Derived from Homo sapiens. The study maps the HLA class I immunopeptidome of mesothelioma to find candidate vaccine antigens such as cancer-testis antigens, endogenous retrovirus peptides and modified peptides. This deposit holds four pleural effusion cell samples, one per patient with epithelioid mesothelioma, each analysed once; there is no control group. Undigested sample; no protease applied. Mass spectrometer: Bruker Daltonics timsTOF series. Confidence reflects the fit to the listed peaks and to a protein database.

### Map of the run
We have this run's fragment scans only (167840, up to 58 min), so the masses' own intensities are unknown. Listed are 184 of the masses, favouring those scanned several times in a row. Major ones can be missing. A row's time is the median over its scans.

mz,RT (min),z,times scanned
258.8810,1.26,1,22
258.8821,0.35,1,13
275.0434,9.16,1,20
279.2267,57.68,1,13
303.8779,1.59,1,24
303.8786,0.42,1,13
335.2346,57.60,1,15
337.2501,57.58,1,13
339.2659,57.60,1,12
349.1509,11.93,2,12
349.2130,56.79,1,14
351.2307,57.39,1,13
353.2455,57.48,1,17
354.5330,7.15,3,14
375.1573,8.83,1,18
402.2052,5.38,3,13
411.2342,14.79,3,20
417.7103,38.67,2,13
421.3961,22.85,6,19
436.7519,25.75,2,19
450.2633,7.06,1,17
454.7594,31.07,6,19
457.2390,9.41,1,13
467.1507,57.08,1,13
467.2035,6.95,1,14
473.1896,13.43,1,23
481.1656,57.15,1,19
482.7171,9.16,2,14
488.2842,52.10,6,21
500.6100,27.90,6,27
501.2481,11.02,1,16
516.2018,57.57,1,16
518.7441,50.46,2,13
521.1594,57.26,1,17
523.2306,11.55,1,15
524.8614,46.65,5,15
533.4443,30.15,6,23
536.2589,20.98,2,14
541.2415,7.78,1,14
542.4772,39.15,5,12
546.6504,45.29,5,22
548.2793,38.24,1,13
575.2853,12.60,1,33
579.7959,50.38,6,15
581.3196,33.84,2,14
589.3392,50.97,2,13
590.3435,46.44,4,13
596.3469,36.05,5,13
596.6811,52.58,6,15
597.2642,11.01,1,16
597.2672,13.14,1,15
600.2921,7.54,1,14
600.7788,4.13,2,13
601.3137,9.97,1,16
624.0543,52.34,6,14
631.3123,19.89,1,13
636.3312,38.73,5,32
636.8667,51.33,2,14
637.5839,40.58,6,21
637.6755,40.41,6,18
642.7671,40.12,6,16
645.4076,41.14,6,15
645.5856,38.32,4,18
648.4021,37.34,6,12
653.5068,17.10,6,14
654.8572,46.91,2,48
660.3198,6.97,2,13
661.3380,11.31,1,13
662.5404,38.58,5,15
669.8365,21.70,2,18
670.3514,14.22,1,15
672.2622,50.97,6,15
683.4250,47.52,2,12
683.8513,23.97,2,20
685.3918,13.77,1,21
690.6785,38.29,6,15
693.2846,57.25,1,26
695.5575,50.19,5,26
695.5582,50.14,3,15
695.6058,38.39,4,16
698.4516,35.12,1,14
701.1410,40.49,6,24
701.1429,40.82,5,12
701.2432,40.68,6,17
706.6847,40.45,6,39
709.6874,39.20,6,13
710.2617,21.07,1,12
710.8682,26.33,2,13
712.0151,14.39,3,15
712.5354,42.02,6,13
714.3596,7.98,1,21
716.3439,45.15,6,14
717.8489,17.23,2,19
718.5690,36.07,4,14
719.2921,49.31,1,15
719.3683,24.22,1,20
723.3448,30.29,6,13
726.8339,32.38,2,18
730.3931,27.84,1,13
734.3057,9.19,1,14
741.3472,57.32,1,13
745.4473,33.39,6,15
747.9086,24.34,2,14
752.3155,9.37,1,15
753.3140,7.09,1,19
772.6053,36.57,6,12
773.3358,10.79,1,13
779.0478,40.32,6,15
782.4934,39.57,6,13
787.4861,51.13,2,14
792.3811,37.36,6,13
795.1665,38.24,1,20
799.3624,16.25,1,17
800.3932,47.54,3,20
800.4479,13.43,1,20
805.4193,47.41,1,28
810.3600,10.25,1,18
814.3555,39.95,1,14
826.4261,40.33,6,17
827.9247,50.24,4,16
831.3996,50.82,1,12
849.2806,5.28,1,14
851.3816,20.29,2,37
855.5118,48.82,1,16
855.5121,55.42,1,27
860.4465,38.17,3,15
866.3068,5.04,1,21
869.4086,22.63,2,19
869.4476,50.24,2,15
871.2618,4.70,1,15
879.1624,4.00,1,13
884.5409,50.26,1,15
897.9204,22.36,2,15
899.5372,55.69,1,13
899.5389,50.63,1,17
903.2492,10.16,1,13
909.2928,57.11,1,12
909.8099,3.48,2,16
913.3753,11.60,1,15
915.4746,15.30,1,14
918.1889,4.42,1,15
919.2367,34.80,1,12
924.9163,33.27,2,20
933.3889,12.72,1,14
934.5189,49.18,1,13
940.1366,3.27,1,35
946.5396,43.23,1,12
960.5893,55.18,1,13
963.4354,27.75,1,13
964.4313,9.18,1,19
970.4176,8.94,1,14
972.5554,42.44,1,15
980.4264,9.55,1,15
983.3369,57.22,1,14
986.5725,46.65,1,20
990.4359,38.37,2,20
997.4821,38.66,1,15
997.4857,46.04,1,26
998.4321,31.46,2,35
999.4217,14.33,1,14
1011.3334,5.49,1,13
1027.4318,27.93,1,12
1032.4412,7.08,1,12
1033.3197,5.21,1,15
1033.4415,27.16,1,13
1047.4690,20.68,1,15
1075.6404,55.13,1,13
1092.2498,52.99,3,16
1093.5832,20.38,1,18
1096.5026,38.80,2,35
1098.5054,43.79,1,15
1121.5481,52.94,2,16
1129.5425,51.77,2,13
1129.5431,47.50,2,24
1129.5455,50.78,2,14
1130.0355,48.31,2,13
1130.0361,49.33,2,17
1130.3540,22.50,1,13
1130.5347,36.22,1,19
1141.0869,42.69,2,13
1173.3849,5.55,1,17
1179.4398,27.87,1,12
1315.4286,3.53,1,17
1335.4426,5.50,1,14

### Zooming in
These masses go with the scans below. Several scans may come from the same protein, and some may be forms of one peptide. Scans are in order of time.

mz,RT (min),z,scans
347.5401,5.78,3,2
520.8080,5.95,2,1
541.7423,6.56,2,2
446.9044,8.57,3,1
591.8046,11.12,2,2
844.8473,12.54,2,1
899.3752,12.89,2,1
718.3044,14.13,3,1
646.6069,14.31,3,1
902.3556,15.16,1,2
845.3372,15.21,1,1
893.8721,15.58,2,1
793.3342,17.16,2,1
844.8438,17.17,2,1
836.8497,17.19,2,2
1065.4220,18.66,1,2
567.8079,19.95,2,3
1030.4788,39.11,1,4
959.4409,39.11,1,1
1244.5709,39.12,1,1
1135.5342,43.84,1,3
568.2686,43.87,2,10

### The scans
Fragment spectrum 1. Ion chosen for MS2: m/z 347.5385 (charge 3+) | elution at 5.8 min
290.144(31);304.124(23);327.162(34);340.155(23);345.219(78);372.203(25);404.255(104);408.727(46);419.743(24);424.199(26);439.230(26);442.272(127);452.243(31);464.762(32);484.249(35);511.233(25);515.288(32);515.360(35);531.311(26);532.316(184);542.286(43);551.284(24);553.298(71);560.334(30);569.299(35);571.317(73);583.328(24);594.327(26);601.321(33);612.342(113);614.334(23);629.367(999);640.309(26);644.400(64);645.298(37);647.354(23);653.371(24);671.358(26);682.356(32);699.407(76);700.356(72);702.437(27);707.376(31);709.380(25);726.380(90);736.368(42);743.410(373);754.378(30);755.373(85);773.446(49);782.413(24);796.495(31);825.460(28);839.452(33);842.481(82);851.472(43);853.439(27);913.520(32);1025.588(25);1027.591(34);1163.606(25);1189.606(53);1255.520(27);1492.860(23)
Matches: {"VVVNPQTKR": 0.90}
Ions assigned:
290.144(31) [?];304.124(23) [?];327.162(34) [int. PQT];340.155(23) [int. NPQ];345.219(78) [?];372.203(25) [y6 2+];404.255(104) [y3];408.727(46) [?];419.743(24) [?];424.199(26) [?];439.230(26) [int. VNPQ];442.272(127) [?];452.243(31) [?];464.762(32) [?];484.249(35) [?];511.233(25) [?];515.288(32) [y4-NH3];515.360(35) [?];531.311(26) [?];532.316(184) [y4];542.286(43) [?];551.284(24) [?];553.298(71) [?];560.334(30) [?];569.299(35) [?];571.317(73) [?];583.328(24) [?];594.327(26) [?];601.321(33) [?];612.342(113) [y5-NH3];614.334(23) [?];629.367(999) [y5];640.309(26) [?];644.400(64) [?];645.298(37) [?];647.354(23) [?];653.371(24) [?];671.358(26) [?];682.356(32) [?];699.407(76) [?];700.356(72) [?];702.437(27) [?];707.376(31) [?];709.380(25) [?];726.380(90) [y6-NH3];736.368(42) [?];743.410(373) [y6];754.378(30) [?];755.373(85) [?];773.446(49) [?];782.413(24) [?];796.495(31) [?];825.460(28) [y7-NH3];839.452(33) [?];842.481(82) [y7];851.472(43) [?];853.439(27) [?];913.520(32) [?];1025.588(25) [?];1027.591(34) [?];1163.606(25) [?];1189.606(53) [?];1255.520(27) [?];1492.860(23) [?]

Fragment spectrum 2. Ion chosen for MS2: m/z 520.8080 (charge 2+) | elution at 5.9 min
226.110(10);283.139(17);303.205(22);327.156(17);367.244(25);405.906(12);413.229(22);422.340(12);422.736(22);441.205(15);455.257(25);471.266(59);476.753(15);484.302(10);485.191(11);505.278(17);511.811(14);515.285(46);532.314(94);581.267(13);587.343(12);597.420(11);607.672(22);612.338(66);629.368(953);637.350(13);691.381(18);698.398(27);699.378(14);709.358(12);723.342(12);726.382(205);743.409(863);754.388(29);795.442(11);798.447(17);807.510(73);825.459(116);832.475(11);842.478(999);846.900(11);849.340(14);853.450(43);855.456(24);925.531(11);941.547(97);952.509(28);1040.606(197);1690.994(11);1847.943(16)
Same neutral mass as scan 1, in a different charge state and at about the same time. Shared peaks include that scan's y4, y5, y6 and y7.
Matches: {"VVVNPQTKR": 0.99}
Ions assigned:
226.110(10) [?];283.139(17) [?];303.205(22) [y2];327.156(17) [?];367.244(25) [?];405.906(12) [?];413.229(22) [y7-NH3 2+];422.340(12) [?];422.736(22) [?];441.205(15) [int. NPQT];455.257(25) [int. PQTK];471.266(59) [y8 2+];476.753(15) [?];484.302(10) [?];485.191(11) [?];505.278(17) [?];511.811(14) [precursor-H2O 2+];515.285(46) [y4-NH3];532.314(94) [y4];581.267(13) [?];587.343(12) [?];597.420(11) [?];607.672(22) [?];612.338(66) [y5-NH3];629.368(953) [y5];637.350(13) [b6];691.381(18) [?];698.398(27) [?];699.378(14) [?];709.358(12) [?];723.342(12) [?];726.382(205) [y6-NH3];743.409(863) [y6];754.388(29) [?];795.442(11) [?];798.447(17) [?];807.510(73) [?];825.459(116) [y7-NH3];832.475(11) [?];842.478(999) [y7];846.900(11) [?];849.340(14) [?];853.450(43) [?];855.456(24) [?];925.531(11) [?];941.547(97) [y8];952.509(28) [?];1040.606(197) [precursor];1690.994(11) [?];1847.943(16) [?]

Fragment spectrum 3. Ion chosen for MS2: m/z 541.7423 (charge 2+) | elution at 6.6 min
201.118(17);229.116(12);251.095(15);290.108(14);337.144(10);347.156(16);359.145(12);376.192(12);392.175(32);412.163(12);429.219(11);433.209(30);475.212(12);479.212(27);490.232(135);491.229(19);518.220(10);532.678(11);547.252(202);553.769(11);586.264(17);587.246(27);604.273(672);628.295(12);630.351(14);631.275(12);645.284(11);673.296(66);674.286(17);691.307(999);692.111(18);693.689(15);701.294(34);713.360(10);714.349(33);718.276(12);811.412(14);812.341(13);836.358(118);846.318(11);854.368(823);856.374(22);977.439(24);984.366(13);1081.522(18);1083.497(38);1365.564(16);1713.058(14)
Matches: {"DIYSGGGGGGSR": 0.99}
Ions assigned:
201.118(17) [a2];229.116(12) [b2];251.095(15) [?];290.108(14) [?];337.144(10) [?];347.156(16) [?];359.145(12) [?];376.192(12) [y4];392.175(32) [b3];412.163(12) [?];429.219(11) [?];433.209(30) [y5];475.212(12) [?];479.212(27) [b4];490.232(135) [y6];491.229(19) [y6 isotope];518.220(10) [b5-H2O];532.678(11) [?];547.252(202) [y7];553.769(11) [?];586.264(17) [y8-H2O];587.246(27) [y8-NH3];604.273(672) [y8];628.295(12) [?];630.351(14) [?];631.275(12) [?];645.284(11) [?];673.296(66) [y9-H2O];674.286(17) [y9-NH3];691.307(999) [y9];692.111(18) [?];693.689(15) [?];701.294(34) [?];713.360(10) [?];714.349(33) [?];718.276(12) [?];811.412(14) [?];812.341(13) [?];836.358(118) [y10-H2O];846.318(11) [?];854.368(823) [y10];856.374(22) [?];977.439(24) [?];984.366(13) [?];1081.522(18) [?];1083.497(38) [?];1365.564(16) [?];1713.058(14) [?]

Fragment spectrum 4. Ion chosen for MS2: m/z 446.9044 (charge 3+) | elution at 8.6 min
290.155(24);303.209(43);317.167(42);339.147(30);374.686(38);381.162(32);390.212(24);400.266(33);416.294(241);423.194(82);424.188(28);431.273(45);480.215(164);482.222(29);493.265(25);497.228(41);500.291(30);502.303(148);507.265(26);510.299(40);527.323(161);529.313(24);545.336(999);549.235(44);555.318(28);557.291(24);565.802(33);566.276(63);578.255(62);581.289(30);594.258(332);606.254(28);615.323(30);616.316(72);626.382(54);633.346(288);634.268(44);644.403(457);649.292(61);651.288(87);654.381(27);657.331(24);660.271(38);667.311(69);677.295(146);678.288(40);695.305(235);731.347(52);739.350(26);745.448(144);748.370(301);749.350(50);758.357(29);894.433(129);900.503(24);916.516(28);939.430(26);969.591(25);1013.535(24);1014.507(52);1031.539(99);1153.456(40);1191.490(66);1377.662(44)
Matches: {"HAVDGNTVELKR": 0.99}
Ions assigned:
290.155(24) [b3-H2O];303.209(43) [y2];317.167(42) [?];339.147(30) [b7-H2O 2+];374.686(38) [?];381.162(32) [?];390.212(24) [?];400.266(33) [?];416.294(241) [y3];423.194(82) [b4];424.188(28) [?];431.273(45) [?];480.215(164) [b5];482.222(29) [?];493.265(25) [?];497.228(41) [?];500.291(30) [?];502.303(148) [?];507.265(26) [y9-H2O 2+];510.299(40) [?];527.323(161) [y4-H2O];529.313(24) [?];545.336(999) [y4];549.235(44) [?];555.318(28) [?];557.291(24) [y10-NH3 2+];565.802(33) [y10 2+];566.276(63) [?];578.255(62) [?];581.289(30) [?];594.258(332) [b6];606.254(28) [?];615.323(30) [?];616.316(72) [?];626.382(54) [?];633.346(288) [?];634.268(44) [?];644.403(457) [y5];649.292(61) [?];651.288(87) [?];654.381(27) [?];657.331(24) [?];660.271(38) [?];667.311(69) [a7];677.295(146) [b7-H2O];678.288(40) [b7-H2O isotope];695.305(235) [b7];731.347(52) [?];739.350(26) [?];745.448(144) [y6];748.370(301) [?];749.350(50) [?];758.357(29) [?];894.433(129) [?];900.503(24) [?];916.516(28) [y8];939.430(26) [?];969.591(25) [?];1013.535(24) [y9-H2O];1014.507(52) [y9-NH3];1031.539(99) [y9];1153.456(40) [?];1191.490(66) [?];1377.662(44) [?]

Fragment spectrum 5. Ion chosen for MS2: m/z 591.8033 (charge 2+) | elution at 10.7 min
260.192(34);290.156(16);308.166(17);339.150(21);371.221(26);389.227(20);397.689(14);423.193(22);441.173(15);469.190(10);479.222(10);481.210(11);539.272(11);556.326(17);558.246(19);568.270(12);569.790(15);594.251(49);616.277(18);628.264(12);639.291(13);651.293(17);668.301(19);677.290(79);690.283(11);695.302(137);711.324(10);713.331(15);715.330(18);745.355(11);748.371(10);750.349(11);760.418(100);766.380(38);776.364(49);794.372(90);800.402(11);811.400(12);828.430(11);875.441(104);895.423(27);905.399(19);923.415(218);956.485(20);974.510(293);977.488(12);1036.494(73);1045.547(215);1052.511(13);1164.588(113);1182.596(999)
Against scan 4, this peptide measures about 156.10 Da lighter. The peaks in common include that scan's b4, b6 and b7. Moved by the same mass: that scan's y3 to 260.192 (y2 here), y4 to 389.227 (y3 here), y8 to 760.418 (y7 here), y9 to 875.441 (y8 here).
Matches: {"HAVDGNTVELK": 0.99}
Ions assigned:
260.192(34) [y2];290.156(16) [b3-H2O];308.166(17) [b3];339.150(21) [b7-H2O 2+];371.221(26) [y3-H2O];389.227(20) [y3];397.689(14) [b8 2+];423.193(22) [b4];441.173(15) [?];469.190(10) [?];479.222(10) [?];481.210(11) [?];539.272(11) [?];556.326(17) [?];558.246(19) [?];568.270(12) [?];569.790(15) [?];594.251(49) [b6];616.277(18) [?];628.264(12) [?];639.291(13) [?];651.293(17) [?];668.301(19) [?];677.290(79) [b7-H2O];690.283(11) [?];695.302(137) [b7];711.324(10) [?];713.331(15) [?];715.330(18) [?];745.355(11) [?];748.371(10) [?];750.349(11) [?];760.418(100) [y7];766.380(38) [a8];776.364(49) [b8-H2O];794.372(90) [b8];800.402(11) [?];811.400(12) [?];828.430(11) [?];875.441(104) [y8];895.423(27) [a9];905.399(19) [b9-H2O];923.415(218) [b9];956.485(20) [y9-H2O];974.510(293) [y9];977.488(12) [?];1036.494(73) [b10];1045.547(215) [y10];1052.511(13) [?];1164.588(113) [?];1182.596(999) [precursor]

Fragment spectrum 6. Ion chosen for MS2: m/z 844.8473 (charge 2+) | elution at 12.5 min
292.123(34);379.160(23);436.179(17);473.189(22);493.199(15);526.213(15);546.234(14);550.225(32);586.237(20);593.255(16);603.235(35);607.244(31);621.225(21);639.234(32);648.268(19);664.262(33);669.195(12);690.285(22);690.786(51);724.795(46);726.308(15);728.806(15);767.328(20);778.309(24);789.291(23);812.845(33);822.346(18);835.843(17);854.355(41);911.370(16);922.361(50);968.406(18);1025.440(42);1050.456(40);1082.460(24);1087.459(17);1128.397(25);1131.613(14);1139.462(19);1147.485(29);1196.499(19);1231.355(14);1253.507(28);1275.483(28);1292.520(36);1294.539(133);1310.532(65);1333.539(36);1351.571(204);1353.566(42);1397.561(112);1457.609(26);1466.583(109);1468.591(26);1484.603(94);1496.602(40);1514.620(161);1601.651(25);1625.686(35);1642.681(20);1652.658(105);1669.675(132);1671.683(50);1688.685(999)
Matches: {"SSYGPM[Oxidation]KSGGGGGGGGSSW": 0.99}
Ions assigned:
292.123(34) [y2];379.160(23) [y3];436.179(17) [y4];473.189(22) [?];493.199(15) [y5];526.213(15) [?];546.234(14) [?];550.225(32) [y6];586.237(20) [?];593.255(16) [?];603.235(35) [?];607.244(31) [y7];621.225(21) [b6-H2O];639.234(32) [b6];648.268(19) [?];664.262(33) [y8];669.195(12) [?];690.285(22) [b17-H2O 2+];690.786(51) [b17-NH3 2+];724.795(46) [?];726.308(15) [?];728.806(15) [?];767.328(20) [b7];778.309(24) [y10];789.291(23) [?];812.845(33) [precursor-CH4SO 2+];822.346(18) [?];835.843(17) [precursor-H2O 2+];854.355(41) [b8];911.370(16) [b9];922.361(50) [y12];968.406(18) [b10];1025.440(42) [b11];1050.456(40) [y13];1082.460(24) [b12];1087.459(17) [?];1128.397(25) [?];1131.613(14) [?];1139.462(19) [b13];1147.485(29) [?];1196.499(19) [b14];1231.355(14) [?];1253.507(28) [b15];1275.483(28) [?];1292.520(36) [b16-H2O];1294.539(133) [y15];1310.532(65) [b16];1333.539(36) [y16-H2O];1351.571(204) [y16];1353.566(42) [?];1397.561(112) [b17];1457.609(26) [?];1466.583(109) [b18-H2O];1468.591(26) [?];1484.603(94) [b18];1496.602(40) [y17-H2O];1514.620(161) [y17];1601.651(25) [y18];1625.686(35) [?];1642.681(20) [?];1652.658(105) [?];1669.675(132) [?];1671.683(50) [?];1688.685(999) [precursor]

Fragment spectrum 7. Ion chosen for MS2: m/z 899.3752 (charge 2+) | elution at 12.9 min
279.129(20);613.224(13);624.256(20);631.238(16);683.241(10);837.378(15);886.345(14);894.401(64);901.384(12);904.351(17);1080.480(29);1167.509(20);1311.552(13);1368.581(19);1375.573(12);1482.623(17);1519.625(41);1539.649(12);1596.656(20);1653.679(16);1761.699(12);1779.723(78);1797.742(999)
Matches: {"SGGGGGGGGSSWGGRSNSGPY": 0.99}
Ions assigned:
279.129(20) [y2];613.224(13) [b10-H2O];624.256(20) [y6];631.238(16) [b10];683.241(10) [?];837.378(15) [y8];886.345(14) [b12-H2O];894.401(64) [y9];901.384(12) [?];904.351(17) [b12];1080.480(29) [y10];1167.509(20) [y11];1311.552(13) [y13];1368.581(19) [y14];1375.573(12) [b17];1482.623(17) [y16];1519.625(41) [b19];1539.649(12) [y17];1596.656(20) [y18];1653.679(16) [y19];1761.699(12) [?];1779.723(78) [?];1797.742(999) [precursor]

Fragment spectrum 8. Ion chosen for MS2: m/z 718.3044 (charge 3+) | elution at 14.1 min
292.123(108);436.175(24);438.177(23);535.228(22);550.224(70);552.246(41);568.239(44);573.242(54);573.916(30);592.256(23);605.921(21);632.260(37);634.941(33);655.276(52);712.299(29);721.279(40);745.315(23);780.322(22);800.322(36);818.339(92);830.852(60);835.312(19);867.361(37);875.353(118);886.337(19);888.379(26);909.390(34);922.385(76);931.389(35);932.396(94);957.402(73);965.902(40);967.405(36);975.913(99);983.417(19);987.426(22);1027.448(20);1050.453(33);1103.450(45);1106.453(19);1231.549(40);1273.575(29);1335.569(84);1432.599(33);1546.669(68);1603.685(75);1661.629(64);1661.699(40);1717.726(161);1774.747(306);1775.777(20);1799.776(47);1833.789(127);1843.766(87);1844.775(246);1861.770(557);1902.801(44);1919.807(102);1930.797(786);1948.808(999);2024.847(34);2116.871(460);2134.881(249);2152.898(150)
Relative to scan 6, the neutral mass is about 464.21 Da heavier. Shared peaks include that scan's y2, y4, y6 and y13. Shifted by that mass: that scan's b6 to 1103.450 (b10 here), b7 to 1231.549 (b11 here), b10 to 1432.599 (b14 here), b12 to 1546.669 (b16 here), b13 to 1603.685 (b17 here).
Matches: {"SQHQSSYGPMKSGGGGGGGGSSW": 0.99}
Ions assigned:
292.123(108) [y2];436.175(24) [y4];438.177(23) [b8 2+];535.228(22) [?];550.224(70) [y6];552.246(41) [?];568.239(44) [b5];573.242(54) [?];573.916(30) [?];592.256(23) [?];605.921(21) [?];632.260(37) [?];634.941(33) [?];655.276(52) [b6];712.299(29) [precursor-H2O 3+];721.279(40) [y9];745.315(23) [b15 2+];780.322(22) [?];800.322(36) [b7-H2O];818.339(92) [b7];830.852(60) [b18 2+];835.312(19) [y11];867.361(37) [?];875.353(118) [b8];886.337(19) [?];888.379(26) [?];909.390(34) [?];922.385(76) [?];931.389(35) [b21 2+];932.396(94) [?];957.402(73) [?];965.902(40) [b22-H2O 2+];967.405(36) [?];975.913(99) [?];983.417(19) [?];987.426(22) [?];1027.448(20) [?];1050.453(33) [y13];1103.450(45) [b10];1106.453(19) [?];1231.549(40) [b11];1273.575(29) [?];1335.569(84) [y16];1432.599(33) [b14];1546.669(68) [b16];1603.685(75) [b17];1661.629(64) [?];1661.699(40) [?];1717.726(161) [b19];1774.747(306) [b20];1775.777(20) [b20 isotope];1799.776(47) [?];1833.789(127) [a21];1843.766(87) [b21-H2O];1844.775(246) [b21-NH3];1861.770(557) [b21];1902.801(44) [?];1919.807(102) [y21-H2O];1930.797(786) [b22-H2O];1948.808(999) [b22];2024.847(34) [?];2116.871(460) [?];2134.881(249) [?];2152.898(150) [precursor]

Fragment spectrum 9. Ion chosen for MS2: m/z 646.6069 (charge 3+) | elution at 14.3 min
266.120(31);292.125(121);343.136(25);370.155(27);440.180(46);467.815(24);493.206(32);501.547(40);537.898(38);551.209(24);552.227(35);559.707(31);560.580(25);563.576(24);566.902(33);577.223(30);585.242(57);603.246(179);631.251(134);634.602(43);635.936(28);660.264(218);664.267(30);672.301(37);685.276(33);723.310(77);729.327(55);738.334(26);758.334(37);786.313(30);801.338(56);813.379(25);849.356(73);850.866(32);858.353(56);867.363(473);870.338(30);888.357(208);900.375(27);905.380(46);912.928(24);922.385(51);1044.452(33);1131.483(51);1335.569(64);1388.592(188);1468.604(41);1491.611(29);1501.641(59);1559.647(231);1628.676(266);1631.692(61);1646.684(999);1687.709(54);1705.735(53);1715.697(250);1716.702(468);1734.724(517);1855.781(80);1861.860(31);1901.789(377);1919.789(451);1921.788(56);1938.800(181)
Against scan 8, the neutral mass is about 215.09 Da lighter. The peaks in common include scan 8's y2 and y16. Shifted by that mass: scan 8's b6 to 440.180 (b4 here), b7 to 603.246 (b5 here), b8 to 660.264 (b6 here), b10 to 888.357 (b8 here), b17 to 1388.592 (b15 here).
Matches: {"HQSSYGPMKSGGGGGGGGSSW": 0.99}
Ions assigned:
266.120(31) [b2];292.125(121) [y2];343.136(25) [?];370.155(27) [b7-H2O 2+];440.180(46) [b4];467.815(24) [?];493.206(32) [y5];501.547(40) [?];537.898(38) [?];551.209(24) [?];552.227(35) [?];559.707(31) [?];560.580(25) [?];563.576(24) [?];566.902(33) [?];577.223(30) [?];585.242(57) [b5-H2O];603.246(179) [b5];631.251(134) [y15-NH3 2+];634.602(43) [?];635.936(28) [?];660.264(218) [b6];664.267(30) [y8];672.301(37) [?];685.276(33) [?];723.310(77) [b16 2+];729.327(55) [?];738.334(26) [?];758.334(37) [?];786.313(30) [?];801.338(56) [?];813.379(25) [?];849.356(73) [?];850.866(32) [?];858.353(56) [b20-H2O 2+];867.363(473) [b20 2+];870.338(30) [b8-H2O];888.357(208) [b8];900.375(27) [?];905.380(46) [?];912.928(24) [?];922.385(51) [?];1044.452(33) [?];1131.483(51) [?];1335.569(64) [y16];1388.592(188) [b15];1468.604(41) [?];1491.611(29) [?];1501.641(59) [?];1559.647(231) [b18];1628.676(266) [b19-H2O];1631.692(61) [?];1646.684(999) [b19];1687.709(54) [?];1705.735(53) [?];1715.697(250) [b20-H2O];1716.702(468) [b20-NH3];1734.724(517) [?];1855.781(80) [?];1861.860(31) [?];1901.789(377) [?];1919.789(451) [?];1921.788(56) [?];1938.800(181) [?]

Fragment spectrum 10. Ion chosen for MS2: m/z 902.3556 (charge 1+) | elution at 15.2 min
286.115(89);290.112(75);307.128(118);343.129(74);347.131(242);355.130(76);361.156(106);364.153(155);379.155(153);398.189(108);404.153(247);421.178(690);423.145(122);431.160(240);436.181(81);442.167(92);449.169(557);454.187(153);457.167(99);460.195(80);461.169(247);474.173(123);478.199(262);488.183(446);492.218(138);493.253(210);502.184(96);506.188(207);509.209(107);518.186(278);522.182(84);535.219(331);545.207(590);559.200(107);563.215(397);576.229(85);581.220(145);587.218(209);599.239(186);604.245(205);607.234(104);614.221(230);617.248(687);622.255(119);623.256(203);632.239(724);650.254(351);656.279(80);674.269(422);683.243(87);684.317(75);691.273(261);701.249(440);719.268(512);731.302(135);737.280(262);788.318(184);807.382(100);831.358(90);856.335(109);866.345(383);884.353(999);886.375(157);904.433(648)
Matches: {"GGGGGYGGSSF": 0.99}
Ions assigned:
286.115(89) [b5];290.112(75) [?];307.128(118) [?];343.129(74) [?];347.131(242) [?];355.130(76) [?];361.156(106) [?];364.153(155) [?];379.155(153) [y4-H2O];398.189(108) [?];404.153(247) [?];421.178(690) [a6];423.145(122) [?];431.160(240) [b6-H2O];436.181(81) [y5-H2O];442.167(92) [?];449.169(557) [b6];454.187(153) [y5];457.167(99) [?];460.195(80) [?];461.169(247) [?];474.173(123) [?];478.199(262) [a7];488.183(446) [b7-H2O];492.218(138) [?];493.253(210) [?];502.184(96) [?];506.188(207) [b7];509.209(107) [?];518.186(278) [?];522.182(84) [?];535.219(331) [a8];545.207(590) [b8-H2O];559.200(107) [?];563.215(397) [b8];576.229(85) [?];581.220(145) [?];587.218(209) [?];599.239(186) [y6-H2O];604.245(205) [?];607.234(104) [?];614.221(230) [?];617.248(687) [y6];622.255(119) [a9];623.256(203) [?];632.239(724) [b9-H2O];650.254(351) [b9];656.279(80) [y7-H2O];674.269(422) [y7];683.243(87) [?];684.317(75) [?];691.273(261) [?];701.249(440) [?];719.268(512) [b10-H2O];731.302(135) [y8];737.280(262) [b10];788.318(184) [y9];807.382(100) [?];831.358(90) [?];856.335(109) [?];866.345(383) [?];884.353(999) [precursor-H2O];886.375(157) [?];904.433(648) [?]

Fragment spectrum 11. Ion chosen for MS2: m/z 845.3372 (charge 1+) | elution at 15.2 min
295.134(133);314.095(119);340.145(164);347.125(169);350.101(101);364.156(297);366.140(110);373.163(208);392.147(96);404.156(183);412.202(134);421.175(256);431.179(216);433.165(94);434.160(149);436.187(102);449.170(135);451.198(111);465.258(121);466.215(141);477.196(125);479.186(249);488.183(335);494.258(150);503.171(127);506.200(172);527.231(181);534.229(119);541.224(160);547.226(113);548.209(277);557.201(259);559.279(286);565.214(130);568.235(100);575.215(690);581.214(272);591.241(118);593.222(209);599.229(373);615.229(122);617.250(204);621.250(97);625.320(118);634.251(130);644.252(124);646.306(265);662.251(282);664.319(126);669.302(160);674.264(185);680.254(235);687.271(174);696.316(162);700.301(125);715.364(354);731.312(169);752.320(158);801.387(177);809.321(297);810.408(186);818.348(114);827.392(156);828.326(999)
Against scan 10, the neutral mass is about 57.02 Da lighter. Recurring here: scan 10's y6 and y7. Moved by the same mass: scan 10's b6 to 392.147 (b5 here), b7 to 449.170 (b6 here), b8 to 506.200 (b7 here), b9 to 593.222 (b8 here), b10 to 680.254 (b9 here).
Matches: {"GGGGYGGSSF": 0.98}
Ions assigned:
295.134(133) [?];314.095(119) [?];340.145(164) [y3];347.125(169) [?];350.101(101) [?];364.156(297) [a5];366.140(110) [?];373.163(208) [?];392.147(96) [b5];404.156(183) [?];412.202(134) [?];421.175(256) [a6];431.179(216) [?];433.165(94) [?];434.160(149) [?];436.187(102) [y5-H2O];449.170(135) [b6];451.198(111) [?];465.258(121) [?];466.215(141) [?];477.196(125) [?];479.186(249) [?];488.183(335) [b7-H2O];494.258(150) [?];503.171(127) [?];506.200(172) [b7];527.231(181) [?];534.229(119) [?];541.224(160) [?];547.226(113) [?];548.209(277) [?];557.201(259) [?];559.279(286) [?];565.214(130) [?];568.235(100) [?];575.215(690) [b8-H2O];581.214(272) [?];591.241(118) [?];593.222(209) [b8];599.229(373) [y6-H2O];615.229(122) [?];617.250(204) [y6];621.250(97) [?];625.320(118) [?];634.251(130) [?];644.252(124) [?];646.306(265) [?];662.251(282) [b9-H2O];664.319(126) [?];669.302(160) [?];674.264(185) [y7];680.254(235) [b9];687.271(174) [?];696.316(162) [?];700.301(125) [?];715.364(354) [?];731.312(169) [?];752.320(158) [?];801.387(177) [?];809.321(297) [?];810.408(186) [?];818.348(114) [?];827.392(156) [?];828.326(999) [precursor-NH3]

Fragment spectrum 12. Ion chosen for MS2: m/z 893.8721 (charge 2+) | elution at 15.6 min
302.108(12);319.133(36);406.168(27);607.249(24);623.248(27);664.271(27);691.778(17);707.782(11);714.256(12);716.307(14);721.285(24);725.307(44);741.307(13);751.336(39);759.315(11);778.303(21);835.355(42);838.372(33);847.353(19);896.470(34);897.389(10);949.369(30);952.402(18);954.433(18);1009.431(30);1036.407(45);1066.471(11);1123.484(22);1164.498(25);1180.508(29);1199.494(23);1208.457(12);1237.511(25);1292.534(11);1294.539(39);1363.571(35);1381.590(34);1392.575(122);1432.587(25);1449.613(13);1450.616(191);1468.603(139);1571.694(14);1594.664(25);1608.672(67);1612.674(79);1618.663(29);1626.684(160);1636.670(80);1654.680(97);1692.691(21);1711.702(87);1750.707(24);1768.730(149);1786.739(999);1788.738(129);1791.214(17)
Compared with scan 6, this peptide measures about 98.05 Da heavier. Shifted by that mass: that scan's b8 to 952.402 (b10 here), b9 to 1009.431 (b11 here), b10 to 1066.471 (b12 here), b11 to 1123.484 (b13 here), b12 to 1180.508 (b14 here).
Matches: {"SSYGPMKSGGGGGGGGSSWGG": 0.99}
Ions assigned:
302.108(12) [?];319.133(36) [y3];406.168(27) [y4];607.249(24) [y7];623.248(27) [b6];664.271(27) [y8];691.778(17) [?];707.782(11) [?];714.256(12) [?];716.307(14) [y18-H2O 2+];721.285(24) [y9];725.307(44) [y18 2+];741.307(13) [?];751.336(39) [b7];759.315(11) [?];778.303(21) [y10];835.355(42) [?];838.372(33) [b8];847.353(19) [b20-H2O 2+];896.470(34) [?];897.389(10) [?];949.369(30) [y13];952.402(18) [b10];954.433(18) [?];1009.431(30) [b11];1036.407(45) [y14];1066.471(11) [b12];1123.484(22) [b13];1164.498(25) [y15];1180.508(29) [b14];1199.494(23) [?];1208.457(12) [?];1237.511(25) [b15];1292.534(11) [?];1294.539(39) [b16];1363.571(35) [b17-H2O];1381.590(34) [b17];1392.575(122) [y17];1432.587(25) [y18-NH3];1449.613(13) [y18];1450.616(191) [b18-H2O];1468.603(139) [b18];1571.694(14) [?];1594.664(25) [y19-H2O];1608.672(67) [?];1612.674(79) [y19];1618.663(29) [?];1626.684(160) [a19];1636.670(80) [b19-H2O];1654.680(97) [b19];1692.691(21) [?];1711.702(87) [b20];1750.707(24) [?];1768.730(149) [?];1786.739(999) [precursor];1788.738(129) [?];1791.214(17) [?]

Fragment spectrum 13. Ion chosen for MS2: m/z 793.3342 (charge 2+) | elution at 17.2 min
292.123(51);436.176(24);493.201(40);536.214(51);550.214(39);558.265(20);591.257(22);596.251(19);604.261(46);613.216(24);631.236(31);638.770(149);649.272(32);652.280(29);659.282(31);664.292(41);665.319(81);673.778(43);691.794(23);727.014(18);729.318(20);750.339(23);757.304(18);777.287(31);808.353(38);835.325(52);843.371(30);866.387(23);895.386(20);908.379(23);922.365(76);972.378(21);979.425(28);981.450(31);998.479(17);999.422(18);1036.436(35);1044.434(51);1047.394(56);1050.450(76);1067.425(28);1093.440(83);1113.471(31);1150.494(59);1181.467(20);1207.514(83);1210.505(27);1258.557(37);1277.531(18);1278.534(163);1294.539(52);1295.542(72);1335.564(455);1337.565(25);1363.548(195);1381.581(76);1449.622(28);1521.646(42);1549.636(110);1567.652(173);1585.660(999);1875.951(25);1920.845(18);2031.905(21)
Compared with scan 12, this peptide measures about 201.08 Da lighter. Moved by the same mass: scan 12's b11 to 808.353 (b8 here), b14 to 979.425 (b11 here), b15 to 1036.436 (b12 here), b16 to 1093.440 (b13 here), y14 to 835.325 (y11 here).
Matches: {"SYGPMKSGGGGGGGGSSW": 0.99}
Ions assigned:
292.123(51) [y2];436.176(24) [y4];493.201(40) [y5];536.214(51) [b5];550.214(39) [y6];558.265(20) [int. PMKSGG];591.257(22) [y14 2+];596.251(19) [?];604.261(46) [b15 2+];613.216(24) [?];631.236(31) [?];638.770(149) [b16-H2O 2+];649.272(32) [?];652.280(29) [?];659.282(31) [y16-H2O 2+];664.292(41) [b6];665.319(81) [?];673.778(43) [?];691.794(23) [?];727.014(18) [?];729.318(20) [?];750.339(23) [?];757.304(18) [?];777.287(31) [?];808.353(38) [b8];835.325(52) [y11];843.371(30) [?];866.387(23) [?];895.386(20) [?];908.379(23) [?];922.365(76) [y12];972.378(21) [?];979.425(28) [b11];981.450(31) [?];998.479(17) [?];999.422(18) [?];1036.436(35) [b12];1044.434(51) [?];1047.394(56) [?];1050.450(76) [y13];1067.425(28) [?];1093.440(83) [b13];1113.471(31) [?];1150.494(59) [b14];1181.467(20) [y14];1207.514(83) [b15];1210.505(27) [?];1258.557(37) [?];1277.531(18) [b16-NH3];1278.534(163) [y15];1294.539(52) [b16];1295.542(72) [b16 isotope];1335.564(455) [y16];1337.565(25) [?];1363.548(195) [b17-H2O];1381.581(76) [b17];1449.622(28) [?];1521.646(42) [?];1549.636(110) [?];1567.652(173) [?];1585.660(999) [precursor];1875.951(25) [?];1920.845(18) [?];2031.905(21) [?]

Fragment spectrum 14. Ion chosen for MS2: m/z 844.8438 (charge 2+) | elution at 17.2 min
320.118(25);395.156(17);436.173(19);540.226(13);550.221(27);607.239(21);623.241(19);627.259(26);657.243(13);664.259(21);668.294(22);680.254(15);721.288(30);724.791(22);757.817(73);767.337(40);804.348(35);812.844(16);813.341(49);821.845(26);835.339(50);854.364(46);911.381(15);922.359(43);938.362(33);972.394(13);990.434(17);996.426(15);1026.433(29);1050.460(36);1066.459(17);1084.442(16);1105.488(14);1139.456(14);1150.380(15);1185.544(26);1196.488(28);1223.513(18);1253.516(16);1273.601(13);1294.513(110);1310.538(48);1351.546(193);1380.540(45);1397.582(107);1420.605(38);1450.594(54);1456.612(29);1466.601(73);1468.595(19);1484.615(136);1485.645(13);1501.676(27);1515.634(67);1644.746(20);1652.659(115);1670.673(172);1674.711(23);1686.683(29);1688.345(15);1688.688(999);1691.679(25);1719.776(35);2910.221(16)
Same precursor as scan 6, but 5 min later. Recurring here: scan 6's y4, y6, y7, y8, y12, y13, y15 and y16.
Matches: {"SSYGPM[Oxidation]KSGGGGGGGGSSW": 0.99}
Ions assigned:
320.118(25) [b3-H2O];395.156(17) [b4];436.173(19) [y4];540.226(13) [?];550.221(27) [y6];607.239(21) [y7];623.241(19) [?];627.259(26) [b15 2+];657.243(13) [?];664.259(21) [y8];668.294(22) [?];680.254(15) [?];721.288(30) [y9];724.791(22) [?];757.817(73) [y17 2+];767.337(40) [b7];804.348(35) [?];812.844(16) [precursor-CH4SO 2+];813.341(49) [?];821.845(26) [?];835.339(50) [y11];854.364(46) [b8];911.381(15) [b9];922.359(43) [y12];938.362(33) [?];972.394(13) [?];990.434(17) [?];996.426(15) [?];1026.433(29) [?];1050.460(36) [y13];1066.459(17) [?];1084.442(16) [?];1105.488(14) [?];1139.456(14) [b13];1150.380(15) [?];1185.544(26) [?];1196.488(28) [b14];1223.513(18) [?];1253.516(16) [b15];1273.601(13) [?];1294.513(110) [y15];1310.538(48) [b16];1351.546(193) [y16];1380.540(45) [b17-NH3];1397.582(107) [b17];1420.605(38) [b18-CH4SO];1450.594(54) [?];1456.612(29) [a18];1466.601(73) [b18-H2O];1468.595(19) [?];1484.615(136) [b18];1485.645(13) [?];1501.676(27) [?];1515.634(67) [?];1644.746(20) [?];1652.659(115) [?];1670.673(172) [?];1674.711(23) [?];1686.683(29) [?];1688.345(15) [?];1688.688(999) [precursor];1691.679(25) [?];1719.776(35) [?];2910.221(16) [?]

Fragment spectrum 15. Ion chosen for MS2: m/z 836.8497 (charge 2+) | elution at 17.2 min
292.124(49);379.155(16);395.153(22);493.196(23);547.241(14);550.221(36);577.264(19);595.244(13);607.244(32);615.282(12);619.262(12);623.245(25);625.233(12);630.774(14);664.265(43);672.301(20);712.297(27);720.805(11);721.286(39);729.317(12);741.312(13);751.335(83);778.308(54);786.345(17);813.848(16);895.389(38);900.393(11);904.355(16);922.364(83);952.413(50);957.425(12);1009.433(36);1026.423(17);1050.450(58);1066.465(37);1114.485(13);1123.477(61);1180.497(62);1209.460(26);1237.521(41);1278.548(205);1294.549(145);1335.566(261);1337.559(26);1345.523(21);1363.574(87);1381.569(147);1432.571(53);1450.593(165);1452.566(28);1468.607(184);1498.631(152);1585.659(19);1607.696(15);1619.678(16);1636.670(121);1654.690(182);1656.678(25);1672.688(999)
Compared with scan 14, the neutral mass is about 15.99 Da lighter. Recurring here: that scan's b4, y6, y7, y8, y9, y12 and y13. Moved by the same mass: that scan's b7 to 751.335, b9 to 895.389, b13 to 1123.477, b14 to 1180.497, b15 to 1237.521.
Matches: {"SSYGPMKSGGGGGGGGSSW": 0.99}
Ions assigned:
292.124(49) [y2];379.155(16) [y3];395.153(22) [b4];493.196(23) [y5];547.241(14) [?];550.221(36) [y6];577.264(19) [?];595.244(13) [a6];607.244(32) [y7];615.282(12) [?];619.262(12) [b15 2+];623.245(25) [b6];625.233(12) [?];630.774(14) [y15-H2O 2+];664.265(43) [y8];672.301(20) [?];712.297(27) [?];720.805(11) [?];721.286(39) [y9];729.317(12) [?];741.312(13) [y17-NH3 2+];751.335(83) [b7];778.308(54) [y10];786.345(17) [?];813.848(16) [?];895.389(38) [b9];900.393(11) [?];904.355(16) [y12-H2O];922.364(83) [y12];952.413(50) [b10];957.425(12) [?];1009.433(36) [b11];1026.423(17) [?];1050.450(58) [y13];1066.465(37) [b12];1114.485(13) [?];1123.477(61) [b13];1180.497(62) [b14];1209.460(26) [?];1237.521(41) [b15];1278.548(205) [y15];1294.549(145) [b16];1335.566(261) [y16];1337.559(26) [?];1345.523(21) [?];1363.574(87) [b17-H2O];1381.569(147) [b17];1432.571(53) [?];1450.593(165) [b18-H2O];1452.566(28) [?];1468.607(184) [b18];1498.631(152) [y17];1585.659(19) [y18];1607.696(15) [?];1619.678(16) [?];1636.670(121) [?];1654.690(182) [?];1656.678(25) [?];1672.688(999) [precursor]

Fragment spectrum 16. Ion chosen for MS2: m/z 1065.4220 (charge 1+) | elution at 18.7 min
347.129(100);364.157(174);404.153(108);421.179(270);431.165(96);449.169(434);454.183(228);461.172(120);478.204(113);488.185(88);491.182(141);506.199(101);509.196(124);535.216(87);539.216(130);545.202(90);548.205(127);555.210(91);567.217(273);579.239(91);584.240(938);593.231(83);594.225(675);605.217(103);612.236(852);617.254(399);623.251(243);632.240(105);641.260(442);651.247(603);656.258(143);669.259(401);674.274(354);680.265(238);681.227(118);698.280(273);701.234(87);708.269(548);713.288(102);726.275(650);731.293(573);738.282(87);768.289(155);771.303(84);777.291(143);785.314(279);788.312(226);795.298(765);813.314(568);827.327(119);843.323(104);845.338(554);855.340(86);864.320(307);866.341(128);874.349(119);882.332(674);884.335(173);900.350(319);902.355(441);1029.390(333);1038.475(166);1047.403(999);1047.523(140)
Relative to scan 10, the neutral mass is about 163.07 Da heavier. The peaks in common include that scan's y5, y6, y7, y8 and y9. Shifted by that mass: scan 10's b6 to 612.236 (b7 here), b7 to 669.259 (b8 here), b8 to 726.275 (b9 here), b9 to 813.314 (b10 here), b10 to 900.350 (b11 here).
Matches: {"YGGGGGYGGSSF": 0.99}
Ions assigned:
347.129(100) [?];364.157(174) [?];404.153(108) [?];421.179(270) [a6];431.165(96) [b6-H2O];449.169(434) [b6];454.183(228) [y5];461.172(120) [?];478.204(113) [?];488.185(88) [?];491.182(141) [?];506.199(101) [?];509.196(124) [?];535.216(87) [?];539.216(130) [?];545.202(90) [?];548.205(127) [?];555.210(91) [?];567.217(273) [?];579.239(91) [?];584.240(938) [a7];593.231(83) [?];594.225(675) [b7-H2O];605.217(103) [?];612.236(852) [b7];617.254(399) [y6];623.251(243) [?];632.240(105) [?];641.260(442) [a8];651.247(603) [b8-H2O];656.258(143) [y7-H2O];669.259(401) [b8];674.274(354) [y7];680.265(238) [?];681.227(118) [?];698.280(273) [a9];701.234(87) [?];708.269(548) [b9-H2O];713.288(102) [y8-H2O];726.275(650) [b9];731.293(573) [y8];738.282(87) [?];768.289(155) [?];771.303(84) [?];777.291(143) [?];785.314(279) [a10];788.312(226) [y9];795.298(765) [b10-H2O];813.314(568) [b10];827.327(119) [y10-H2O];843.323(104) [?];845.338(554) [y10];855.340(86) [?];864.320(307) [?];866.341(128) [?];874.349(119) [?];882.332(674) [b11-H2O];884.335(173) [y11-H2O];900.350(319) [b11];902.355(441) [y11];1029.390(333) [?];1038.475(166) [?];1047.403(999) [precursor-H2O];1047.523(140) [?]

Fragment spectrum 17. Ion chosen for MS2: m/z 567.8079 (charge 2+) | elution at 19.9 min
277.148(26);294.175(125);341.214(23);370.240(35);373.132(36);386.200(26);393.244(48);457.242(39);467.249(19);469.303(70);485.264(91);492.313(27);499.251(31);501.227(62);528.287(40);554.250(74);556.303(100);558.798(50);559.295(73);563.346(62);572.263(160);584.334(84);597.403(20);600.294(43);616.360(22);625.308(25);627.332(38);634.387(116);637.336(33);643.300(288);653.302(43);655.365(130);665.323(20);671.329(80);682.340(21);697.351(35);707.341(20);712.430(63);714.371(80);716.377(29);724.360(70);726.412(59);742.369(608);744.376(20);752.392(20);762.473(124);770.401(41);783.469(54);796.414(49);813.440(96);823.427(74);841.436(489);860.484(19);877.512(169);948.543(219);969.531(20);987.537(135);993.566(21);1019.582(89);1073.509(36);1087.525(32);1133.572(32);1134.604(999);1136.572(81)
Matches: {"DAADKAAVVKF": 0.99}
Ions assigned:
277.148(26) [y2-NH3];294.175(125) [y2];341.214(23) [int. AAVV];370.240(35) [int. KAAV];373.132(36) [b4];386.200(26) [int. AADK];393.244(48) [y3];457.242(39) [?];467.249(19) [?];469.303(70) [?];485.264(91) [b10 2+];492.313(27) [y4];499.251(31) [?];501.227(62) [b5];528.287(40) [?];554.250(74) [b6-H2O];556.303(100) [?];558.798(50) [precursor-H2O 2+];559.295(73) [precursor-NH3 2+];563.346(62) [y5];572.263(160) [b6];584.334(84) [?];597.403(20) [?];600.294(43) [?];616.360(22) [?];625.308(25) [?];627.332(38) [?];634.387(116) [y6];637.336(33) [?];643.300(288) [b7];653.302(43) [?];655.365(130) [?];665.323(20) [?];671.329(80) [?];682.340(21) [?];697.351(35) [?];707.341(20) [?];712.430(63) [?];714.371(80) [a8];716.377(29) [?];724.360(70) [b8-H2O];726.412(59) [?];742.369(608) [b8];744.376(20) [?];752.392(20) [?];762.473(124) [y7];770.401(41) [?];783.469(54) [?];796.414(49) [?];813.440(96) [a9];823.427(74) [b9-H2O];841.436(489) [b9];860.484(19) [y8-NH3];877.512(169) [y8];948.543(219) [y9];969.531(20) [b10];987.537(135) [?];993.566(21) [?];1019.582(89) [y10];1073.509(36) [?];1087.525(32) [?];1133.572(32) [?];1134.604(999) [precursor];1136.572(81) [?]

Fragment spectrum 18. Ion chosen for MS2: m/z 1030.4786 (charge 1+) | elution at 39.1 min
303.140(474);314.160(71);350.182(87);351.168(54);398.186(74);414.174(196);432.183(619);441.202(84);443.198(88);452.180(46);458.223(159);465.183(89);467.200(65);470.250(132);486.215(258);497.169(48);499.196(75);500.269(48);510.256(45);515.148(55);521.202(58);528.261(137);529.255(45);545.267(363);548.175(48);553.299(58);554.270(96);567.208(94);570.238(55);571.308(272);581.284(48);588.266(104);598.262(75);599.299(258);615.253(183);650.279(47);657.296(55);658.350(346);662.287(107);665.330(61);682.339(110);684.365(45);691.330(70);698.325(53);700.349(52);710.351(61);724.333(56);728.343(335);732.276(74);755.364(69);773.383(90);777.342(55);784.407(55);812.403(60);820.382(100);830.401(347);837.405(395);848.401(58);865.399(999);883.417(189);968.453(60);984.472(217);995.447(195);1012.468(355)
Matches: {"AEGDLIEHF": 0.99}
Ions assigned:
303.140(474) [y2];314.160(71) [?];350.182(87) [?];351.168(54) [?];398.186(74) [?];414.174(196) [y3-H2O];432.183(619) [y3];441.202(84) [?];443.198(88) [?];452.180(46) [?];458.223(159) [a5];465.183(89) [?];467.200(65) [?];470.250(132) [?];486.215(258) [b5];497.169(48) [?];499.196(75) [?];500.269(48) [?];510.256(45) [?];515.148(55) [?];521.202(58) [?];528.261(137) [?];529.255(45) [?];545.267(363) [y4];548.175(48) [?];553.299(58) [?];554.270(96) [?];567.208(94) [?];570.238(55) [?];571.308(272) [a6];581.284(48) [b6-H2O];588.266(104) [?];598.262(75) [?];599.299(258) [b6];615.253(183) [?];650.279(47) [?];657.296(55) [?];658.350(346) [y5];662.287(107) [?];665.330(61) [?];682.339(110) [?];684.365(45) [?];691.330(70) [?];698.325(53) [?];700.349(52) [a7];710.351(61) [?];724.333(56) [?];728.343(335) [b7];732.276(74) [?];755.364(69) [y6-H2O];773.383(90) [y6];777.342(55) [?];784.407(55) [?];812.403(60) [?];820.382(100) [?];830.401(347) [y7];837.405(395) [a8];848.401(58) [?];865.399(999) [b8];883.417(189) [?];968.453(60) [?];984.472(217) [?];995.447(195) [?];1012.468(355) [precursor-H2O]

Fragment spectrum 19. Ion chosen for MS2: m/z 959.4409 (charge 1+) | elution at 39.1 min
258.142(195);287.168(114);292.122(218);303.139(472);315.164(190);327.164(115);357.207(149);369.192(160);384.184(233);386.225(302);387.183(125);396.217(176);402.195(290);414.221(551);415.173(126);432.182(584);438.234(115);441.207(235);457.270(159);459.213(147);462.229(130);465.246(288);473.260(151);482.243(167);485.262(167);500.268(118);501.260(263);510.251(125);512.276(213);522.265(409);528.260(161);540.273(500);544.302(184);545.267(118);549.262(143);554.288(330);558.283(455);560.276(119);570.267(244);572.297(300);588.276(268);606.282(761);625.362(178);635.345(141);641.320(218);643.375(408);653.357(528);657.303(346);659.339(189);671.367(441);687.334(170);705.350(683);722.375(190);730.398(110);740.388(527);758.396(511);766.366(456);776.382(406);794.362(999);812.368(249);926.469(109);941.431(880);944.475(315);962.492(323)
Against scan 18, this peptide measures about 71.04 Da lighter. Shared peaks include scan 18's y2, y3 and y4. Shifted by that mass: scan 18's b5 to 415.173 (b4 here), b6 to 528.260 (b5 here), b7 to 657.303 (b6 here), b8 to 794.362 (b7 here).
Matches: {"EGDLIEHF": 0.99}
Ions assigned:
258.142(195) [?];287.168(114) [?];292.122(218) [?];303.139(472) [y2];315.164(190) [?];327.164(115) [?];357.207(149) [?];369.192(160) [?];384.184(233) [?];386.225(302) [?];387.183(125) [a4];396.217(176) [?];402.195(290) [?];414.221(551) [?];415.173(126) [b4];432.182(584) [y3];438.234(115) [?];441.207(235) [?];457.270(159) [?];459.213(147) [?];462.229(130) [?];465.246(288) [?];473.260(151) [?];482.243(167) [?];485.262(167) [?];500.268(118) [a5];501.260(263) [?];510.251(125) [b5-H2O];512.276(213) [?];522.265(409) [?];528.260(161) [b5];540.273(500) [?];544.302(184) [?];545.267(118) [y4];549.262(143) [?];554.288(330) [?];558.283(455) [?];560.276(119) [?];570.267(244) [?];572.297(300) [?];588.276(268) [?];606.282(761) [?];625.362(178) [?];635.345(141) [?];641.320(218) [?];643.375(408) [?];653.357(528) [?];657.303(346) [b6];659.339(189) [?];671.367(441) [?];687.334(170) [?];705.350(683) [?];722.375(190) [?];730.398(110) [?];740.388(527) [?];758.396(511) [?];766.366(456) [a7];776.382(406) [?];794.362(999) [b7];812.368(249) [y7-H2O];926.469(109) [?];941.431(880) [precursor-H2O];944.475(315) [?];962.492(323) [?]

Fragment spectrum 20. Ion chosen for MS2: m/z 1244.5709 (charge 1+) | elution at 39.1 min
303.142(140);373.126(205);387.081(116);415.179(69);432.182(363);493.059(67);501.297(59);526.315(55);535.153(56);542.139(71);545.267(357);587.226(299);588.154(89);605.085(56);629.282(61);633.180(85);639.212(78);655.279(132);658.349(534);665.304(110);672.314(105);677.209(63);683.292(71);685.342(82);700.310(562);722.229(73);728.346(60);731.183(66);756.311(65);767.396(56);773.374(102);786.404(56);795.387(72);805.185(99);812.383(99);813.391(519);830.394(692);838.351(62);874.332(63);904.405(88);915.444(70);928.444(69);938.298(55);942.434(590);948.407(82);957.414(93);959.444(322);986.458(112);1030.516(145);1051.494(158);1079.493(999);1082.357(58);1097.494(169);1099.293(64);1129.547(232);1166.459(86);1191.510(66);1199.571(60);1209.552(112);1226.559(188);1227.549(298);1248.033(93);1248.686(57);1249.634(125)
Compared with scan 18, the neutral mass is about 214.09 Da heavier. Recurring here: that scan's y2, y3, y4, y5, y6 and y7. Moved by the same mass: that scan's b5 to 700.310 (b7 here), b6 to 813.391 (b8 here), b7 to 942.434 (b9 here), b8 to 1079.493 (b10 here).
Matches: {"DVAEGDLIEHF": 0.99}
Ions assigned:
303.142(140) [y2];373.126(205) [int. AEGD];387.081(116) [?];415.179(69) [b4];432.182(363) [y3];493.059(67) [?];501.297(59) [?];526.315(55) [?];535.153(56) [?];542.139(71) [?];545.267(357) [y4];587.226(299) [b6];588.154(89) [?];605.085(56) [?];629.282(61) [?];633.180(85) [?];639.212(78) [?];655.279(132) [?];658.349(534) [y5];665.304(110) [?];672.314(105) [a7];677.209(63) [?];683.292(71) [?];685.342(82) [?];700.310(562) [b7];722.229(73) [?];728.346(60) [?];731.183(66) [?];756.311(65) [?];767.396(56) [?];773.374(102) [y6];786.404(56) [?];795.387(72) [b8-H2O];805.185(99) [?];812.383(99) [y7-H2O];813.391(519) [b8];830.394(692) [y7];838.351(62) [?];874.332(63) [?];904.405(88) [?];915.444(70) [?];928.444(69) [?];938.298(55) [?];942.434(590) [b9];948.407(82) [?];957.414(93) [?];959.444(322) [y8];986.458(112) [?];1030.516(145) [?];1051.494(158) [a10];1079.493(999) [b10];1082.357(58) [?];1097.494(169) [?];1099.293(64) [?];1129.547(232) [y10];1166.459(86) [?];1191.510(66) [?];1199.571(60) [?];1209.552(112) [?];1226.559(188) [precursor-H2O];1227.549(298) [precursor-NH3];1248.033(93) [?];1248.686(57) [?];1249.634(125) [?]

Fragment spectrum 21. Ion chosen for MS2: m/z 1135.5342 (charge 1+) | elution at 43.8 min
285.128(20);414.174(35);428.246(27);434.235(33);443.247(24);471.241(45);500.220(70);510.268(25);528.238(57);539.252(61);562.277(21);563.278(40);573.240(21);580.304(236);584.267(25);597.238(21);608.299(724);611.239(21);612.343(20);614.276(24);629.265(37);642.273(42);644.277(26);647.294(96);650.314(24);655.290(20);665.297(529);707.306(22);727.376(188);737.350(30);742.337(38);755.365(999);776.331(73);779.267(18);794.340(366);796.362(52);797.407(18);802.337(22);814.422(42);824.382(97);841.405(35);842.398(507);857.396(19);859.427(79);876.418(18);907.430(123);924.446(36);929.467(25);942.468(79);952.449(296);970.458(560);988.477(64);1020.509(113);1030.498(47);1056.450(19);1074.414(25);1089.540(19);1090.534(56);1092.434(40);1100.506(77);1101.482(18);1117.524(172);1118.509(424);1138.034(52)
Matches: {"DLIEHFSQF": 0.99}
Ions assigned:
285.128(20) [int. HF];414.174(35) [int. EHF];428.246(27) [?];434.235(33) [?];443.247(24) [a4];471.241(45) [b4];500.220(70) [int. HFSQ];510.268(25) [?];528.238(57) [y4];539.252(61) [?];562.277(21) [?];563.278(40) [?];573.240(21) [?];580.304(236) [a5];584.267(25) [?];597.238(21) [?];608.299(724) [b5];611.239(21) [?];612.343(20) [?];614.276(24) [?];629.265(37) [?];642.273(42) [?];644.277(26) [?];647.294(96) [y5-H2O];650.314(24) [?];655.290(20) [?];665.297(529) [y5];707.306(22) [?];727.376(188) [a6];737.350(30) [b6-H2O];742.337(38) [?];755.365(999) [b6];776.331(73) [y6-H2O];779.267(18) [?];794.340(366) [y6];796.362(52) [?];797.407(18) [?];802.337(22) [?];814.422(42) [?];824.382(97) [b7-H2O];841.405(35) [?];842.398(507) [b7];857.396(19) [?];859.427(79) [?];876.418(18) [?];907.430(123) [y7];924.446(36) [?];929.467(25) [?];942.468(79) [a8];952.449(296) [b8-H2O];970.458(560) [b8];988.477(64) [?];1020.509(113) [y8];1030.498(47) [?];1056.450(19) [?];1074.414(25) [?];1089.540(19) [?];1090.534(56) [?];1092.434(40) [?];1100.506(77) [?];1101.482(18) [?];1117.524(172) [precursor-H2O];1118.509(424) [precursor-NH3];1138.034(52) [?]

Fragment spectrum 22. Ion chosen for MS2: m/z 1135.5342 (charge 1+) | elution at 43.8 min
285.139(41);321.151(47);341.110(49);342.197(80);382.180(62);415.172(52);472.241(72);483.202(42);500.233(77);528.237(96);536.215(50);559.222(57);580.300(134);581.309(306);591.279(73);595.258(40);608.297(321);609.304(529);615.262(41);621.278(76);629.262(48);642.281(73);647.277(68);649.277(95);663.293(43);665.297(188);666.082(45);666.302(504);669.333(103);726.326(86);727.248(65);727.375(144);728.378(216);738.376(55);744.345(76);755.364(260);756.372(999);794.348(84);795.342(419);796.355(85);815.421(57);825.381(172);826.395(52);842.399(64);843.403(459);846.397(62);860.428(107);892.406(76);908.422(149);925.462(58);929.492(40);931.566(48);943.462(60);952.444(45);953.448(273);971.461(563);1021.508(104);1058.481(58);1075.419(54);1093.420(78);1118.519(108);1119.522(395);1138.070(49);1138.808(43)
Same precursor as scan 21 and at about the same time. Recurring here: that scan's b5, b6, b7, y4, y5 and y6.
Matches: {"DLIEHFSQF": 0.99}
Ions assigned:
285.139(41) [?];321.151(47) [?];341.110(49) [?];342.197(80) [b3];382.180(62) [?];415.172(52) [?];472.241(72) [?];483.202(42) [?];500.233(77) [?];528.237(96) [y4];536.215(50) [?];559.222(57) [?];580.300(134) [a5];581.309(306) [?];591.279(73) [?];595.258(40) [?];608.297(321) [b5];609.304(529) [?];615.262(41) [?];621.278(76) [?];629.262(48) [?];642.281(73) [?];647.277(68) [y5-H2O];649.277(95) [?];663.293(43) [?];665.297(188) [y5];666.082(45) [?];666.302(504) [?];669.333(103) [?];726.326(86) [?];727.248(65) [?];727.375(144) [a6];728.378(216) [?];738.376(55) [?];744.345(76) [?];755.364(260) [b6];756.372(999) [?];794.348(84) [y6];795.342(419) [?];796.355(85) [?];815.421(57) [?];825.381(172) [?];826.395(52) [?];842.399(64) [b7];843.403(459) [?];846.397(62) [?];860.428(107) [?];892.406(76) [?];908.422(149) [?];925.462(58) [?];929.492(40) [?];931.566(48) [?];943.462(60) [?];952.444(45) [b8-H2O];953.448(273) [b8-NH3];971.461(563) [?];1021.508(104) [?];1058.481(58) [?];1075.419(54) [?];1093.420(78) [?];1118.519(108) [precursor-NH3];1119.522(395) [?];1138.070(49) [?];1138.808(43) [?]

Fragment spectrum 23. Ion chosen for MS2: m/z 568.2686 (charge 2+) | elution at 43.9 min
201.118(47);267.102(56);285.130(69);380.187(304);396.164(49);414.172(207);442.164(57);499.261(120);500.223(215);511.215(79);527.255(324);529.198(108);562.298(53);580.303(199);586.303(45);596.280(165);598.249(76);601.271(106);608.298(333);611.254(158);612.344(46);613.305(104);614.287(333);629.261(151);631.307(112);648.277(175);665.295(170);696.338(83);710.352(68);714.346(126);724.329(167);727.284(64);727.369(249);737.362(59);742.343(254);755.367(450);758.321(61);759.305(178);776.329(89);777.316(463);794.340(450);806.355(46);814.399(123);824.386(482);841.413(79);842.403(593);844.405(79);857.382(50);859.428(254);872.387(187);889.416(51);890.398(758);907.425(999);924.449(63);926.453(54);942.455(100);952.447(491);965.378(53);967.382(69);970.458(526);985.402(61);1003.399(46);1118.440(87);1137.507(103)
The same neutral mass as scan 21, in a different charge state and at about the same time. Shared peaks include that scan's b5, b6, b7, b8, y5, y6 and y7.
Matches: {"DLIEHFSQF": 0.99}
Ions assigned:
201.118(47) [?];267.102(56) [int. EH];285.130(69) [int. HF];380.187(304) [int. IEH];396.164(49) [int. EHF-H2O];414.172(207) [int. EHF];442.164(57) [?];499.261(120) [?];500.223(215) [int. HFSQ];511.215(79) [y4-NH3];527.255(324) [int. IEHF];529.198(108) [?];562.298(53) [?];580.303(199) [a5];586.303(45) [?];596.280(165) [?];598.249(76) [?];601.271(106) [?];608.298(333) [b5];611.254(158) [?];612.344(46) [?];613.305(104) [?];614.287(333) [?];629.261(151) [?];631.307(112) [?];648.277(175) [y5-NH3];665.295(170) [y5];696.338(83) [?];710.352(68) [?];714.346(126) [?];724.329(167) [?];727.284(64) [?];727.369(249) [a6];737.362(59) [b6-H2O];742.343(254) [?];755.367(450) [b6];758.321(61) [?];759.305(178) [?];776.329(89) [y6-H2O];777.316(463) [y6-NH3];794.340(450) [y6];806.355(46) [?];814.399(123) [a7];824.386(482) [b7-H2O];841.413(79) [?];842.403(593) [b7];844.405(79) [?];857.382(50) [?];859.428(254) [?];872.387(187) [?];889.416(51) [y7-H2O];890.398(758) [y7-NH3];907.425(999) [y7];924.449(63) [?];926.453(54) [?];942.455(100) [a8];952.447(491) [b8-H2O];965.378(53) [?];967.382(69) [?];970.458(526) [b8];985.402(61) [?];1003.399(46) [?];1118.440(87) [?];1137.507(103) [?]

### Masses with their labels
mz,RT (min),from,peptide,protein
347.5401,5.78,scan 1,VVVNPQTKR,HNRNPA0
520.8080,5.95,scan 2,VVVNPQTKR,HNRNPA0
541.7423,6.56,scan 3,DIYSGGGGGGSR,HNRNPA0
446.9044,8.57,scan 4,HAVDGNTVELKR,HNRNPA0
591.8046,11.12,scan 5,HAVDGNTVELK,HNRNPA0
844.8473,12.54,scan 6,SSYGPM[Oxidation]KSGGGGGGGGSSW,HNRNPA0
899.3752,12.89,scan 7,SGGGGGGGGSSWGGRSNSGPY,HNRNPA0
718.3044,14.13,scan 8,SQHQSSYGPMKSGGGGGGGGSSW,HNRNPA0
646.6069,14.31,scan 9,HQSSYGPMKSGGGGGGGGSSW,HNRNPA0
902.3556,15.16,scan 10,GGGGGYGGSSF,HNRNPA0
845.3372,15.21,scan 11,GGGGYGGSSF,HNRNPA0
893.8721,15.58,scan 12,SSYGPMKSGGGGGGGGSSWGG,HNRNPA0
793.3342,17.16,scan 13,SYGPMKSGGGGGGGGSSW,HNRNPA0
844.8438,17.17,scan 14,SSYGPM[Oxidation]KSGGGGGGGGSSW,HNRNPA0
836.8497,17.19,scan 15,SSYGPMKSGGGGGGGGSSW,HNRNPA0
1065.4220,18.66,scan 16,YGGGGGYGGSSF,HNRNPA0
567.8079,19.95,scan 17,DAADKAAVVKF,HNRNPA0
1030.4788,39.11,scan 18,AEGDLIEHF,HNRNPA0
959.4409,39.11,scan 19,EGDLIEHF,HNRNPA0
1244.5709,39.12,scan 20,DVAEGDLIEHF,HNRNPA0
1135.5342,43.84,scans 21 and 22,DLIEHFSQF,HNRNPA0
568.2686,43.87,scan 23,DLIEHFSQF,HNRNPA0

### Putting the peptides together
- Scans 1, 2, 3, 4, 5, 6, 7, 8, 9, 10, 11, 12, 13, 14, 15, 16, 17, 18, 19, 20, 21, 22 and 23: 18 peptides of Heterogeneous nuclear ribonucleoprotein A0 (HNRNPA0, Q13151). These scans cover residues 38-46, 70-81, 108-121, 150-160, 178-189, 259-290 and 294-305 of its 305 residues.